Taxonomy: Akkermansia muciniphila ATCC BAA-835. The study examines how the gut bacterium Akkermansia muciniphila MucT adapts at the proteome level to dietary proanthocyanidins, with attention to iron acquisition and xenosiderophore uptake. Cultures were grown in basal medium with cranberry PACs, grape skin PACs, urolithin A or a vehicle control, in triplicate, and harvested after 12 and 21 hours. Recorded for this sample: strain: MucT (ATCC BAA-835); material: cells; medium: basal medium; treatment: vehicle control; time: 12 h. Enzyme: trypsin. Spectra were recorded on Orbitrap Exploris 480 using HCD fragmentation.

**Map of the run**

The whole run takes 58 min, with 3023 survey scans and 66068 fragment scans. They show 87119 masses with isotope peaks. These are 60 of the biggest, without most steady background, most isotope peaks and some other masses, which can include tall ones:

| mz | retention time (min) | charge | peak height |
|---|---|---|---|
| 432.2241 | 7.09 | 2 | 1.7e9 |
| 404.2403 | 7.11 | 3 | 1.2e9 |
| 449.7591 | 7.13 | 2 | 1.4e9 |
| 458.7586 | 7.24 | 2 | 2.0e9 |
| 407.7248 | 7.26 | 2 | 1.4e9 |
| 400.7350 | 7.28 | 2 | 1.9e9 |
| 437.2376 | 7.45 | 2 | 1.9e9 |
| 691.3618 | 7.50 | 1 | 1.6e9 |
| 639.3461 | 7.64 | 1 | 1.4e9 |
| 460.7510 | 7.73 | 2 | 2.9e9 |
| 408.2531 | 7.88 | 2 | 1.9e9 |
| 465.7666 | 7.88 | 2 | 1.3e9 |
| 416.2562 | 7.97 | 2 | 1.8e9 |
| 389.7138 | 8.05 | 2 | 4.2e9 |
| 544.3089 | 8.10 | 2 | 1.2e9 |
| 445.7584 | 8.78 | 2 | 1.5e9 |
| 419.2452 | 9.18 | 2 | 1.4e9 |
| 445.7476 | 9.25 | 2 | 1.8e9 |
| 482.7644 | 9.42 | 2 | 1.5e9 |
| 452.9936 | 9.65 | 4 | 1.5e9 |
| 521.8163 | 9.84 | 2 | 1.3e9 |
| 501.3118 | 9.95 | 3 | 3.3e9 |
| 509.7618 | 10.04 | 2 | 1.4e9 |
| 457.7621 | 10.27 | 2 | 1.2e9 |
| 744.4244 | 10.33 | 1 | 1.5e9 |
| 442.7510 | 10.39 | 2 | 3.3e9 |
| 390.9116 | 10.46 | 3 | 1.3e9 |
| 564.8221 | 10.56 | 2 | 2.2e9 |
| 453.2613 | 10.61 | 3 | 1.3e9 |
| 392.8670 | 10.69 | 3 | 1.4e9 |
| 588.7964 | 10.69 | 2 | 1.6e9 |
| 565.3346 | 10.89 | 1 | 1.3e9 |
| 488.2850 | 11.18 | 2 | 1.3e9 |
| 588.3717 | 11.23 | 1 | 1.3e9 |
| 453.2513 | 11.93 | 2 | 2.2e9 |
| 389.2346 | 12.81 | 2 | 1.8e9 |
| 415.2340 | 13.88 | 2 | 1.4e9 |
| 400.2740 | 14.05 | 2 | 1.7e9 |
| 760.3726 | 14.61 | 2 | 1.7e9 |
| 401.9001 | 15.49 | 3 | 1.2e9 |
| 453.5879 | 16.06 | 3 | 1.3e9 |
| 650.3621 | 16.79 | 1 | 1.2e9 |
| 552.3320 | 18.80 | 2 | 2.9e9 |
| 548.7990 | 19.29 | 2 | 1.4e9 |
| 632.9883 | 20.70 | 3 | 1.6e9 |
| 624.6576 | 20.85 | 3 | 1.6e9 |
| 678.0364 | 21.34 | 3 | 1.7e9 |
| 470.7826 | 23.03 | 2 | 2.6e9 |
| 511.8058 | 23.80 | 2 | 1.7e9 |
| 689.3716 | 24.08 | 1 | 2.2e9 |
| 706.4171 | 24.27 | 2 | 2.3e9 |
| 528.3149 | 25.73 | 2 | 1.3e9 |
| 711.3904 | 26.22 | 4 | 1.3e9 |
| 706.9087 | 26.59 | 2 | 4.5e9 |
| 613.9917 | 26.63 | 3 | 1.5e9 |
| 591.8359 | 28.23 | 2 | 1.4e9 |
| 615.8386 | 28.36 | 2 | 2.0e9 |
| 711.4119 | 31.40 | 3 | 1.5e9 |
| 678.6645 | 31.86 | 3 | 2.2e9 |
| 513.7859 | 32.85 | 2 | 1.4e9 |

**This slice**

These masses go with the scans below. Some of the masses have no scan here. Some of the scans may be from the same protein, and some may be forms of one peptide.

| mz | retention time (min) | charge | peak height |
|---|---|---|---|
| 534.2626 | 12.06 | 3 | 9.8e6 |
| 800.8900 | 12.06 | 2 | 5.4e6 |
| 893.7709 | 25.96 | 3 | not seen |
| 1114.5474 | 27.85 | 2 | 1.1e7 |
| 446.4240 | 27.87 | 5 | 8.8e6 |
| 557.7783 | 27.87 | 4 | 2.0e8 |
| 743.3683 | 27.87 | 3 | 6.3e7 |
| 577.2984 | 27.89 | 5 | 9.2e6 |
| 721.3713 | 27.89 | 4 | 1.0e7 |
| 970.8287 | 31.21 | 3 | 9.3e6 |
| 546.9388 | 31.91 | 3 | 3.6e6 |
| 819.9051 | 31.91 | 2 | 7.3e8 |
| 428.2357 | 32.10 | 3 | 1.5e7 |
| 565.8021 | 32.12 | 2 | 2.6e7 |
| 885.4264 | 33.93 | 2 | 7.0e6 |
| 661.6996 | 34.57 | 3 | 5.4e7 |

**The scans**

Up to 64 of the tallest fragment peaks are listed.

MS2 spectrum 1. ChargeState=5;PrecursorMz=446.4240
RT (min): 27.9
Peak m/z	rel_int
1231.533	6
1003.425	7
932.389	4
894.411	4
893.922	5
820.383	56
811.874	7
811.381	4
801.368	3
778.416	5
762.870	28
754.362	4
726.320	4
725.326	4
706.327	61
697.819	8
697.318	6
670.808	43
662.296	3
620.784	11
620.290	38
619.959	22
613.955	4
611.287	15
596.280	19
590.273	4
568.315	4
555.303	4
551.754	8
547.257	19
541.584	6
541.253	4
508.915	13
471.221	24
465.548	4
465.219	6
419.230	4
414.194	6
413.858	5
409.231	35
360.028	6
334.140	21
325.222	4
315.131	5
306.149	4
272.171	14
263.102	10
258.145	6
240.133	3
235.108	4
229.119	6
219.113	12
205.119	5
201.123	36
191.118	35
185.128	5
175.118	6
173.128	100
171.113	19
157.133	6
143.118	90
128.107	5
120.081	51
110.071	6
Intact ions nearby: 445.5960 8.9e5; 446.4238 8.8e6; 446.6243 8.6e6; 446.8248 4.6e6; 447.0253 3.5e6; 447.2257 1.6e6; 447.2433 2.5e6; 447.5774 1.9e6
Annotated peaks: internal LS-CO (173.128), a2 (143.118), y12^2 (706.327), y14^2 (820.383), F immonium (120.081), y11^2 (670.808), y10^2 (620.290), internal LS (201.123), internal AF-CO (191.118), y3 (409.231), y13^2 (762.870), y12^3 (471.221), y16^3 (619.959), internal AFD (334.140), y14^3 (547.257), b2 (171.113), y15^3 (596.280), y5 (611.287), y2 (272.171), y13^3 (508.915), internal AF (219.113), internal FD (263.102), y9^2 (551.754), y12-NH3^2 (697.819), y14-NH3^2 (811.874), y1 (175.118), H immonium (110.071), internal IA-CO (157.133), y12-H2O^2 (697.318), b3 (258.145), internal DL (229.119), y10^3 13C (414.194), y15^2 (893.922), y3^2 (205.119), internal IA (185.128), y10^3 (413.858), y14-H2O^2 (811.381), internal SIAF (419.230), internal FD-CO (235.108), y5^2 (306.149), y13-NH3^2 (754.362), y6 (726.320), y11-NH3^2 (662.296), b3-H2O (240.133)
Putative peptide: GLSIAFDLATHRGYDSDHPR (99%)
From: methylmalonyl-CoA mutase (Amuc_1983, B2UNS8)

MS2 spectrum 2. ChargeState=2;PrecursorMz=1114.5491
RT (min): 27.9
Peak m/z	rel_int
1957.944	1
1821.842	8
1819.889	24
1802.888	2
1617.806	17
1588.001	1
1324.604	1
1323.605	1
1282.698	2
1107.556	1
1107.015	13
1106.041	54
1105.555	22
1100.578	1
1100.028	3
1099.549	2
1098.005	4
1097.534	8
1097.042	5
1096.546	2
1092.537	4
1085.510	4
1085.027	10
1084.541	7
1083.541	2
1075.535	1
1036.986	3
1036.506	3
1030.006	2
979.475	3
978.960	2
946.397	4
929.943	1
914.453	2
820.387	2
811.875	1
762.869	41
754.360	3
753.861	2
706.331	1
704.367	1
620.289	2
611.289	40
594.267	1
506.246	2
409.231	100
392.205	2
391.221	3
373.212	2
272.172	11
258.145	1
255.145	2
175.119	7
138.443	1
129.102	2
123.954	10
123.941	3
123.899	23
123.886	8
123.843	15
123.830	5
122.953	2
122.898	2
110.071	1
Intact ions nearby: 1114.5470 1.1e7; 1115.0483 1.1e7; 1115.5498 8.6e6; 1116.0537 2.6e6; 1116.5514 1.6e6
Same neutral mass as scan 1, in a different charge state and at about the same time. Shared peaks include that scan's y1, y2, y3, y5, y10^2, y12^2, y13^2 and y14^2.
Annotated peaks: y3 (409.231), p-NH3^2 (1106.041), y13^2 (762.869), y5 (611.289), b17 (1819.889), p-H2O^2 (1105.555), b15 (1617.806), y2 (272.172), y1 (175.119), y8 (946.397), y3-H2O (391.221), y13-NH3^2 (754.360), b18^2 (978.960), y3-NH3 (392.205), y2-NH3 (255.145), y13-H2O^2 (753.861), b12 (1282.698), y14^2 (820.387), y4-H2O (506.246), y10^2 (620.289), H immonium (110.071), y12^2 (706.331), y11-NH3 13C (1324.604), y11-NH3 (1323.605), y5-NH3 (594.267), b3 (258.145), b7 (704.367), y14-NH3^2 (811.875)
Putative peptide: GLSIAFDLATHRGYDSDHPR (99%)
From: methylmalonyl-CoA mutase (Amuc_1983, B2UNS8)

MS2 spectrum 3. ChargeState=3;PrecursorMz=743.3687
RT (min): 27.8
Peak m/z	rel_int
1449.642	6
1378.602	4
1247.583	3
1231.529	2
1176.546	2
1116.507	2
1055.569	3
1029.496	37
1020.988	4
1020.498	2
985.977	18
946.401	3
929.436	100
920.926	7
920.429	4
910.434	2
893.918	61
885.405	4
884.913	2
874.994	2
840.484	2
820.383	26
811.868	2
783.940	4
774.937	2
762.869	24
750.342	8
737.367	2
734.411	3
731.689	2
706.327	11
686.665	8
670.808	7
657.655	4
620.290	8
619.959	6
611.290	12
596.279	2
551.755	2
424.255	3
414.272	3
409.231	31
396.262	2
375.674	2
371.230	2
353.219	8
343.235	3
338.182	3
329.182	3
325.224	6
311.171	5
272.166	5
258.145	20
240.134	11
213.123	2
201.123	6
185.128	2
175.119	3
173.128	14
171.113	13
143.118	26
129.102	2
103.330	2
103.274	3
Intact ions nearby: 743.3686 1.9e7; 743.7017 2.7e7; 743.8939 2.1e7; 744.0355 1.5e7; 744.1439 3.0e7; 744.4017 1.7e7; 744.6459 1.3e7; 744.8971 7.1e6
Same neutral mass as scan 2, in a different charge state and at about the same time. Recurring here: that scan's y1, y3, y5, y8, y10^2, y12^2, y13^2 and y14^2.
Annotated peaks: y16^2 (929.436), y15^2 (893.918), y18^2 (1029.496), y3 (409.231), a2 (143.118), y14^2 (820.383), y13^2 (762.869), b3 (258.145), y17^2 (985.977), internal LS-CO (173.128), b2 (171.113), y5 (611.290), b3-H2O (240.134), y12^2 (706.327), y18^3 (686.665), y10^2 (620.290), b4-H2O (353.219), y11^2 (670.808), y16-NH3^2 (920.926), internal LS (201.123), y15-NH3^2 (885.405), y17^3 (657.655), y16-H2O^2 (920.429), y18-NH3^2 (1020.988), a4 (343.235), y1 (175.119), y8 (946.401), b5-H2O (424.255), y18-H2O^2 (1020.498), y15-H2O^2 (884.913), b4 (371.230), p-H2O^3 (737.367), y14-NH3^2 (811.868), b17^2 (910.434), y9^2 (551.755), internal IA (185.128)
Putative peptide: GLSIAFDLATHRGYDSDHPR (99%)
From: methylmalonyl-CoA mutase (Amuc_1983, B2UNS8)

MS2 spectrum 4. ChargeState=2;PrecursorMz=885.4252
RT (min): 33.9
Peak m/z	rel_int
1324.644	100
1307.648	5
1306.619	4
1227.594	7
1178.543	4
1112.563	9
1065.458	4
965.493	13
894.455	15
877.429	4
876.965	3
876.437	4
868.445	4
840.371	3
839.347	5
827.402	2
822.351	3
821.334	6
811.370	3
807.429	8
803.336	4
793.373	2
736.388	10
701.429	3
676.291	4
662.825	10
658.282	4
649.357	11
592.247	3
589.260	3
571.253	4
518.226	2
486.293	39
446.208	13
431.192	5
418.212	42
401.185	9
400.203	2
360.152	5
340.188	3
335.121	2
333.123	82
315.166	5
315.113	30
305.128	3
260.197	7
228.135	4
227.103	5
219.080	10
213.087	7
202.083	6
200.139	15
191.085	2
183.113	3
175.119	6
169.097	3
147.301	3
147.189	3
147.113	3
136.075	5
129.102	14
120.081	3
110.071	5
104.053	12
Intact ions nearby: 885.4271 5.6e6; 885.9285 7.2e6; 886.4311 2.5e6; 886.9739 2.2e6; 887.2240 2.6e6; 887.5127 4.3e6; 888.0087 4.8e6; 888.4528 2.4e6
Annotated peaks: y12 (1324.644), b3 (333.123), a4 (418.212), y4 (486.293), b3-H2O (315.113), internal NI-CO (200.139), y8 (894.455), y1-H2O (129.102), b4 (446.208), y9 (965.493), M immonium (104.053), y5 (649.357), b2 (219.080), y12^2 (662.825), y6 (736.388), y10 (1112.563), y7 (807.429), y11 (1227.594), internal PD (213.087), y2 (260.197), internal SN (202.083), internal PDFA (431.192), internal PE (227.103), internal SNI (315.166), Y immonium (136.075), y8-NH3 (877.429), b6 (658.282), internal NI (228.135), internal PEI (340.188), y1 (147.113), a3 (305.128), internal PDFASA (589.260), F immonium (120.081), a2 (191.085), internal PDFAS (518.226)
Putative peptide: MSNIPDFASASYPEIK (99%)
From: methylmalonyl-CoA mutase (Amuc_1983, B2UNS8)

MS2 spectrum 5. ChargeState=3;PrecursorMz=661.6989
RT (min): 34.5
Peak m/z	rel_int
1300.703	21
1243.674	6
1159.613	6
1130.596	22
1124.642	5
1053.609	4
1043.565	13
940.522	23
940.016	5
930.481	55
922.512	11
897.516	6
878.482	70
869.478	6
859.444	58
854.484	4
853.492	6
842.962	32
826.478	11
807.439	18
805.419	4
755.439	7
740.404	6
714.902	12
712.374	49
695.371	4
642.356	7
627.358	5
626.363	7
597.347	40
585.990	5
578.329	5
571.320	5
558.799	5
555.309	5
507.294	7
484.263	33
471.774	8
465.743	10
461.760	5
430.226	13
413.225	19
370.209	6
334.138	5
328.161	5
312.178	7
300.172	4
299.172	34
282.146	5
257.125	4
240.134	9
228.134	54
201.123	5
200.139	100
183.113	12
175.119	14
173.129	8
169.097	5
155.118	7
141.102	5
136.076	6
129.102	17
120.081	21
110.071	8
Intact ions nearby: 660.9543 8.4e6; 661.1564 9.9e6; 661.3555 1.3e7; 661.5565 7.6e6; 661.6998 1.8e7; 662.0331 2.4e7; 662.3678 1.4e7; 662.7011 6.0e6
Annotated peaks: a2 (200.139), y17^2 (878.482), y7 (859.444), y8 (930.481), b2 (228.134), y6 (712.374), y5 (597.347), b3 (299.172), y4 (484.263), y16^2 (842.962), b10 (940.522), y10 (1130.596), y12 (1300.703), F immonium (120.081), y3 (413.225), y15^2 (807.439), y1 (175.119), y9 (1043.565), y7^2 (430.226), internal LS-H2O (183.113), y13^2 (714.902), b10-H2O (922.512), y8^2 (465.743), internal LS-CO (173.129), H immonium (110.071), y2 (312.178), b9 (853.492), y17-H2O^2 (869.478), y11 (1243.674), b4 (370.209), b8 (740.404), b12 (1124.642), internal LS (201.123), b13-H2O^2 (627.358), y17^3 (585.990), internal AAGQ (328.161), internal AFD (334.138), b10-H2O^2 (461.760), b3-NH3 (282.146), b11 (1053.609), internal AGQ (257.125)
Putative peptide: NLAAGQKGLSIAFDLATHR (99%)
From: methylmalonyl-CoA mutase (Amuc_1983, B2UNS8)

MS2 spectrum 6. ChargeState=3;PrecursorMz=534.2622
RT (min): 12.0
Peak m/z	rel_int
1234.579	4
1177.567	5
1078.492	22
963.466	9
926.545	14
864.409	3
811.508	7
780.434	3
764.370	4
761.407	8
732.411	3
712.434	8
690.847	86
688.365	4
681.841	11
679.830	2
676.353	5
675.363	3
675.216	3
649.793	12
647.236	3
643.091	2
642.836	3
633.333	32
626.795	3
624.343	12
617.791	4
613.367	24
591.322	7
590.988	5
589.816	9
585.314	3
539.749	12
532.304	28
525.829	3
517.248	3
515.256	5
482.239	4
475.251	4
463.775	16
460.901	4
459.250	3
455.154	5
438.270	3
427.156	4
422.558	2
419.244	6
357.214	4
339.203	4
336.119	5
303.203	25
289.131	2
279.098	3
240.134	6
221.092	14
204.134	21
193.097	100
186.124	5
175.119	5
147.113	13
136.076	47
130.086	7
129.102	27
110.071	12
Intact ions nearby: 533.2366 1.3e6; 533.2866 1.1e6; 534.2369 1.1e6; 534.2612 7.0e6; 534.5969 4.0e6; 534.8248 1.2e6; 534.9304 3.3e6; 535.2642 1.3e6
Annotated peaks: a2 (193.097), y13^2 (690.847), Y immonium (136.076), y12^2 (633.333), y10^2 (532.304), y1-H2O (129.102), y3 (303.203), y2 (204.134), y9^2 (463.775), b2 (221.092), y9 (926.545), y1 (147.113), internal PRVVGD (624.343), b12^2 (649.793), H immonium (110.071), y13-H2O^2 (681.841), y11^2 (589.816), y1-NH3 (130.086), y2-H2O (186.124), y14^3 (515.256), b3 (336.119), internal DSDH (455.154), y13^3 (460.901), y5 (475.251), internal YD (279.098), y12^3 (422.558)
Putative peptide: GYDSDHPRVVGDVGK (99%)
From: methylmalonyl-CoA mutase (Amuc_1983, B2UNS8)
Another precursor seems to contribute: EKVVPGLQAK/2 at m/z 534.82, with b3 (357.214), y6 (613.367), y7 (712.434), y8 (811.508)

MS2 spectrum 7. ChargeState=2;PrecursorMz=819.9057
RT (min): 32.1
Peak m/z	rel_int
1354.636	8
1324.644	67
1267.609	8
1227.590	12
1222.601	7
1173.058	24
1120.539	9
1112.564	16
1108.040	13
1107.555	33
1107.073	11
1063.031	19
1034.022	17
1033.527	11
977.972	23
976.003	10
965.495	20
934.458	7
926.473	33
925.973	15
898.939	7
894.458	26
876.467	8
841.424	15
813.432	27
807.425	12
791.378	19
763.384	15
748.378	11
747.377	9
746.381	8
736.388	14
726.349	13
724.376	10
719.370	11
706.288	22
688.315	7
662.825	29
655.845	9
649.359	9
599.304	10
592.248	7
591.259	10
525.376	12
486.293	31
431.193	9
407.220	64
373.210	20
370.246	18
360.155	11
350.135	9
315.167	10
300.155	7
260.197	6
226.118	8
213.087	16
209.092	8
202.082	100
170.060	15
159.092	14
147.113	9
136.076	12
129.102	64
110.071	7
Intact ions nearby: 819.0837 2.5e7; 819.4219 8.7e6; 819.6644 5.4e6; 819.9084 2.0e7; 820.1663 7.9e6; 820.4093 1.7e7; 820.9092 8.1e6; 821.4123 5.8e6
Against scan 4, this peptide measures about 131.04 Da lighter. The peaks in common include scan 4's y6, y7, y8, y9, y10, y11, y12 and y12^2. Shifted by that mass: scan 4's b3 to 202.082 (b2 here), b4 to 315.167 (b3 here).
Annotated peaks: b2 (202.082), y12 (1324.644), y1-H2O (129.102), y4 (486.293), y12^2 (662.825), y8 (894.458), y9 (965.495), y10 (1112.564), y6 (736.388), y11 (1227.590), Y immonium (136.076), y7 (807.425), y13^2 (719.370), internal PDF (360.155), b3 (315.167), y5 (649.359), y1 (147.113), internal PDFA (431.193), y2 (260.197)
Putative peptide: SNIPDFASASYPEIK (99%)
From: methylmalonyl-CoA mutase (Amuc_1983, B2UNS8)

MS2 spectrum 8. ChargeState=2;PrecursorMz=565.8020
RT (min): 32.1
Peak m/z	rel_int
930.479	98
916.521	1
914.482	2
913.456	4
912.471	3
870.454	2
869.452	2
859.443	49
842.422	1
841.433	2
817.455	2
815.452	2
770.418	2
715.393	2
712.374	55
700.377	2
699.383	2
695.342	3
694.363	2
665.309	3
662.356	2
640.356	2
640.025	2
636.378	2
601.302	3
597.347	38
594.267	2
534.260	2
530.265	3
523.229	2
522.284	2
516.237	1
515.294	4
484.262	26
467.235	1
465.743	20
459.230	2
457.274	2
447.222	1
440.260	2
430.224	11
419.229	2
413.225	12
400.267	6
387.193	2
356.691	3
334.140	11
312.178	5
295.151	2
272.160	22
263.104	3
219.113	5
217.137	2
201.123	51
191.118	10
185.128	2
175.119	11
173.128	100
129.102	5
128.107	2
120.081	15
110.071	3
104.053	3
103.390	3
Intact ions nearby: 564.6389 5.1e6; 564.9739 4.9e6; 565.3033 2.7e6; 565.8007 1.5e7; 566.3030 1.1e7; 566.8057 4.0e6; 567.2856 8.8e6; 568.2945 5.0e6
Against scan 5, the neutral mass is about 852.49 Da lighter. Shared peaks include scan 5's y3, y4, y5, y6, y7, y7^2, y8 and y8^2. Shifted by that mass: scan 5's b11 to 201.123 (b2 here), b12 to 272.160 (b3 here).
Annotated peaks: a2 (173.128), y8 (930.479), y6 (712.374), b2 (201.123), y7 (859.443), y5 (597.347), y4 (484.262), b3 (272.160), y8^2 (465.743), F immonium (120.081), y3 (413.225), y7^2 (430.224), y1 (175.119), internal AFD (334.140), internal AF-CO (191.118), internal AF (219.113), y2 (312.178), y8-NH3 (913.456), H immonium (110.071), y6^2 (356.691), internal FD (263.104), y6-NH3 (695.342), y8-H2O (912.471), y9^2 (522.284), internal IA (185.128), b5 (534.260), y7-H2O (841.433), y6-H2O (694.363), b4 (419.229), y2-NH3 (295.151), y4-NH3 (467.235), internal IAFD (447.222), y7-NH3 (842.422)
Putative peptide: SIAFDLATHR (99%)
From: methylmalonyl-CoA mutase (Amuc_1983, B2UNS8)

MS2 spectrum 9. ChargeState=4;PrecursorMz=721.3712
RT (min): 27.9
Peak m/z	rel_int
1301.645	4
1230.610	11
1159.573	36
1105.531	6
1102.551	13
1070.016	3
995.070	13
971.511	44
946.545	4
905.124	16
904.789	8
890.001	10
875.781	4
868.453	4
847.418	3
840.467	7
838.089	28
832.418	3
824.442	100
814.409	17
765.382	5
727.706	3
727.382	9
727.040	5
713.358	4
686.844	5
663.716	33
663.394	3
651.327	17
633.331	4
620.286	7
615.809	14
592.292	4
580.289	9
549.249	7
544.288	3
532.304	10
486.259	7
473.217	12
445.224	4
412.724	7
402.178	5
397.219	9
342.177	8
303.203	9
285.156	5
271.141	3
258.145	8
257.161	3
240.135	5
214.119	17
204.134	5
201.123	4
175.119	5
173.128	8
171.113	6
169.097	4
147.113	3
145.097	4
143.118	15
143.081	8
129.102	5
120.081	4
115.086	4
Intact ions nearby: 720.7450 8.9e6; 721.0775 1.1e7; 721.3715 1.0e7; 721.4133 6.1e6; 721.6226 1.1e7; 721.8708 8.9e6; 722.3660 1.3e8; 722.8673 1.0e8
Relative to scan 3, the neutral mass is about 654.37 Da heavier. The peaks in common include that scan's b2 and b3. Moved by the same mass, divided by the ion's charge: that scan's y17^3 to 875.781 (y24^3 here), y18^3 to 904.789 (y25^3 here).
Annotated peaks: y23^3 (838.089), y22^3 (814.409), y25^3 13C (905.124), a2 (143.118), y10^2 (532.304), y3 (303.203), y25^3 (904.789), b3 (258.145), b2 (171.113), b20^2 (1105.531), b3-H2O (240.135), y1-H2O (129.102), y2 (204.134), y21^3 (765.382), y20^3 (727.040), y24^3 (875.781), F immonium (120.081), y12^2 (633.331), y1 (147.113)
Putative peptide: GLSIAFDLATHRGYDSDHPRVVGDVGK (90%)
From: methylmalonyl-CoA mutase (Amuc_1983, B2UNS8)
Another precursor seems to contribute: AAAAGMFPGGYFKR/2 at m/z 722.36, with b2 (143.081), y1 (175.119), b3 (214.119), b4 (285.156), b5 (342.177), b6 (473.217), b7 (620.286), y7 (824.442), y8 (971.511), y9 (1102.551), y10 (1159.573), y11 (1230.610), y12 (1301.645)

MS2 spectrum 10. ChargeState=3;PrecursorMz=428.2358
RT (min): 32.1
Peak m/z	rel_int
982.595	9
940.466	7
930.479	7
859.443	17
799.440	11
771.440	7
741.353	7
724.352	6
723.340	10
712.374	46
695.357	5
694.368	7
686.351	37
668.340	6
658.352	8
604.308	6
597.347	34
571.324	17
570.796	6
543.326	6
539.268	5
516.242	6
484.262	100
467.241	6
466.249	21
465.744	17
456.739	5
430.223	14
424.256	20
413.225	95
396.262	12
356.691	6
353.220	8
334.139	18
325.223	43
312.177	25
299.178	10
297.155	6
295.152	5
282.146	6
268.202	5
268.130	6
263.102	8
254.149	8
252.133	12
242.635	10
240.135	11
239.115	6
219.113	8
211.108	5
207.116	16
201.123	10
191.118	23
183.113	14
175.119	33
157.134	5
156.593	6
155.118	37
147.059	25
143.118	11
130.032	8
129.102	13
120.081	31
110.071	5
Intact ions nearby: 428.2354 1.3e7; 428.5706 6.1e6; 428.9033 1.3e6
Compared with scan 8, the neutral mass is about 152.10 Da heavier. The two peak together, so the shorter may have broken off the longer in the ion source. Recurring here: that scan's y4, y5, y6, y6^2, y7, y7^2, y8 and y8^2. Moved by the same mass: scan 8's b2 to 353.220 (b4 here), b3 to 424.256 (b5 here), b4 to 571.324 (b6 here), b5 to 686.351 (b7 here).
Annotated peaks: y4 (484.262), y3 (413.225), y6 (712.374), a4 (325.223), internal LS[Dehydrated]-CO (155.118), b7 (686.351), y5 (597.347), y1 (175.119), F immonium (120.081), y2 (312.177), internal AF-CO (191.118), y4-H2O (466.249), b5 (424.256), internal AFD (334.139), b6 (571.324), y8^2 (465.744), y7 (859.443), y3^2 (207.116), internal LS[Dehydrated] (183.113), y7^2 (430.223), a5 (396.262), a2 (143.118), b3 (240.135), b8 (799.440), y5^2 (299.178), y4^2 (242.635), internal AF (219.113), a7 (658.352), internal S[Dehydrated]IA (254.149), b4 (353.220), internal FD (263.102), y8 (930.479), y6-H2O (694.368), a8 (771.440), a6 (543.326), y2^2 (156.593), internal TH (239.115), y6^2 (356.691), b7-H2O (668.340), H immonium (110.071), y8-H2O^2 (456.739), y2-NH3 (295.152)
Putative peptide: GLS[Dehydrated]IAFDLATHR (85%)
From: methylmalonyl-CoA mutase (Amuc_1983, B2UNS8)

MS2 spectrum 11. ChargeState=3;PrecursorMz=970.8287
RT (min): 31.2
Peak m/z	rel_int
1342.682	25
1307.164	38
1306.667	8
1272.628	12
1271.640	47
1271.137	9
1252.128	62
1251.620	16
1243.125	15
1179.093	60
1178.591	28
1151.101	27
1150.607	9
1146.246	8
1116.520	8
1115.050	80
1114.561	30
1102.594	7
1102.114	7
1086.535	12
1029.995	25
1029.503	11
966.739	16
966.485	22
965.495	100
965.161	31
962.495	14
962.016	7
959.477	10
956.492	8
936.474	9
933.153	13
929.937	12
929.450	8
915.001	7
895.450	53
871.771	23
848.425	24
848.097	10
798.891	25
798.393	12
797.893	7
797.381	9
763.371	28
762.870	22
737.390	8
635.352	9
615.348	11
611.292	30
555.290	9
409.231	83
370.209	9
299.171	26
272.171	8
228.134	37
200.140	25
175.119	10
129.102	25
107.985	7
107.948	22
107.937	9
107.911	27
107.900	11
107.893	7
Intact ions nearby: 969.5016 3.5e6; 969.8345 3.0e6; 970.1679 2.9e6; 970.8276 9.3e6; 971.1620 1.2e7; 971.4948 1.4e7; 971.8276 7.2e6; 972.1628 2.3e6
Relative to scan 3, the neutral mass is about 682.38 Da heavier. Recurring here: that scan's y1, y3, y5, y13^2, y16^2 and y18^2. Shifted by that mass, divided by the ion's charge: scan 3's b17^2 to 1251.620 (b24^2 here).
Annotated peaks: p-NH3^3 13C (965.495), y3 (409.231), y21^2 13C (1179.093), b2 (228.134), p-NH3^3 (965.161), y20^2 (1114.561), y5 (611.292), y13^2 13C (763.371), y21^2 (1178.591), b3 (299.171), a2 (200.140), y18^2 13C (1029.995), y13^2 (762.870), b24^2 (1251.620), b24-NH3^2 (1243.125), y18^2 (1029.503), y1 (175.119), b6 (555.290), b4 (370.209), b22^2 (1150.607), y23^2 (1271.137), y16^2 (929.450), y2 (272.171), y24^2 (1306.667)
Putative peptide: NLAAGQKGLSIAFDLATHRGYDSDHPR (90%)
From: methylmalonyl-CoA mutase (Amuc_1983, B2UNS8)

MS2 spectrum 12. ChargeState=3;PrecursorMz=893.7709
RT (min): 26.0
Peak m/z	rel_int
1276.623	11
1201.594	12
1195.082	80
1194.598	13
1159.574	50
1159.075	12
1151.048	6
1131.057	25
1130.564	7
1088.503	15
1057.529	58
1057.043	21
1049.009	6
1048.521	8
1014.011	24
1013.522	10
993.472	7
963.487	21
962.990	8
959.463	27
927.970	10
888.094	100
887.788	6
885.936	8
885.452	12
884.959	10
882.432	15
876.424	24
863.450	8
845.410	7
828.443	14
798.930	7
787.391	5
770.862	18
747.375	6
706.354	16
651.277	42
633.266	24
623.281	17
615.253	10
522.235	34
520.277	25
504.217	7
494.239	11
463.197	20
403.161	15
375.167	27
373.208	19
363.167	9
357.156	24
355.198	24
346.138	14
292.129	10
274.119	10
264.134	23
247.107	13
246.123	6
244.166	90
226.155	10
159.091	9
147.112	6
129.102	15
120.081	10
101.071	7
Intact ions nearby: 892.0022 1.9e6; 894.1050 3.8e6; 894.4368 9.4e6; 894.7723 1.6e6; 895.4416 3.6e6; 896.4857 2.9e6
Annotated peaks: p-NH3^3 (888.094), a2 (264.134), y19^2 (1057.043), y1-H2O (129.102), b4-NH3 (403.161), b3-NH3 (346.138), y22^2 (1194.598), y21^2 (1159.075), b2 (292.129), F immonium (120.081), b2-H2O (274.119), y18^2 (1013.522), b3 (363.167), y17^2 (962.990), y19-NH3^2 (1048.521), y20^2 (1130.564), a1 (101.071), y1 (147.112)
Putative peptide: QYAGFSTAEESNAFYRRNLAAGQK (90%)
From: methylmalonyl-CoA mutase (Amuc_1983, B2UNS8)

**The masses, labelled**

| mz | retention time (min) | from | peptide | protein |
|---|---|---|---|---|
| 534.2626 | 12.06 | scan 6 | GYDSDHPRVVGDVGK | methylmalonyl-CoA mutase (B2UNS8) |
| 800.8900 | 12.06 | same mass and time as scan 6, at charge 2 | GYDSDHPRVVGDVGK | methylmalonyl-CoA mutase (B2UNS8) |
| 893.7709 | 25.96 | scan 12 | QYAGFSTAEESNAFYRRNLAAGQK | methylmalonyl-CoA mutase (B2UNS8) |
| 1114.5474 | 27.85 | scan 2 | GLSIAFDLATHRGYDSDHPR | methylmalonyl-CoA mutase (B2UNS8) |
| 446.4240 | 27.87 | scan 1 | GLSIAFDLATHRGYDSDHPR | methylmalonyl-CoA mutase (B2UNS8) |
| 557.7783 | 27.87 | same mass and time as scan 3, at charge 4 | GLSIAFDLATHRGYDSDHPR | methylmalonyl-CoA mutase (B2UNS8) |
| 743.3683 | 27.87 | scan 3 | GLSIAFDLATHRGYDSDHPR | methylmalonyl-CoA mutase (B2UNS8) |
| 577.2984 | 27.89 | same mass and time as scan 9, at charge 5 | GLSIAFDLATHRGYDSDHPRVVGDVGK | methylmalonyl-CoA mutase (B2UNS8) |
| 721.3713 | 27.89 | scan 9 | GLSIAFDLATHRGYDSDHPRVVGDVGK | methylmalonyl-CoA mutase (B2UNS8) |
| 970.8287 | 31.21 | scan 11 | NLAAGQKGLSIAFDLATHRGYDSDHPR | methylmalonyl-CoA mutase (B2UNS8) |
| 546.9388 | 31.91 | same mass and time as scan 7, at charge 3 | SNIPDFASASYPEIK | methylmalonyl-CoA mutase (B2UNS8) |
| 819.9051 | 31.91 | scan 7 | SNIPDFASASYPEIK | methylmalonyl-CoA mutase (B2UNS8) |
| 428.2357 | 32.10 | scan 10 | GLS[Dehydrated]IAFDLATHR | methylmalonyl-CoA mutase (B2UNS8) |
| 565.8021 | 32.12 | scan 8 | SIAFDLATHR | methylmalonyl-CoA mutase (B2UNS8) |
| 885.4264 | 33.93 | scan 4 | MSNIPDFASASYPEIK | methylmalonyl-CoA mutase (B2UNS8) |
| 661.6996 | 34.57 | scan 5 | NLAAGQKGLSIAFDLATHR | methylmalonyl-CoA mutase (B2UNS8) |

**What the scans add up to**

- Scans 1, 2, 3, 4, 5, 6, 7, 8, 9, 10, 11 and 12: 10 peptides of methylmalonyl-CoA mutase (Amuc_1983, B2UNS8). These scans cover residues 1-16 and 79-129 of its 714 residues.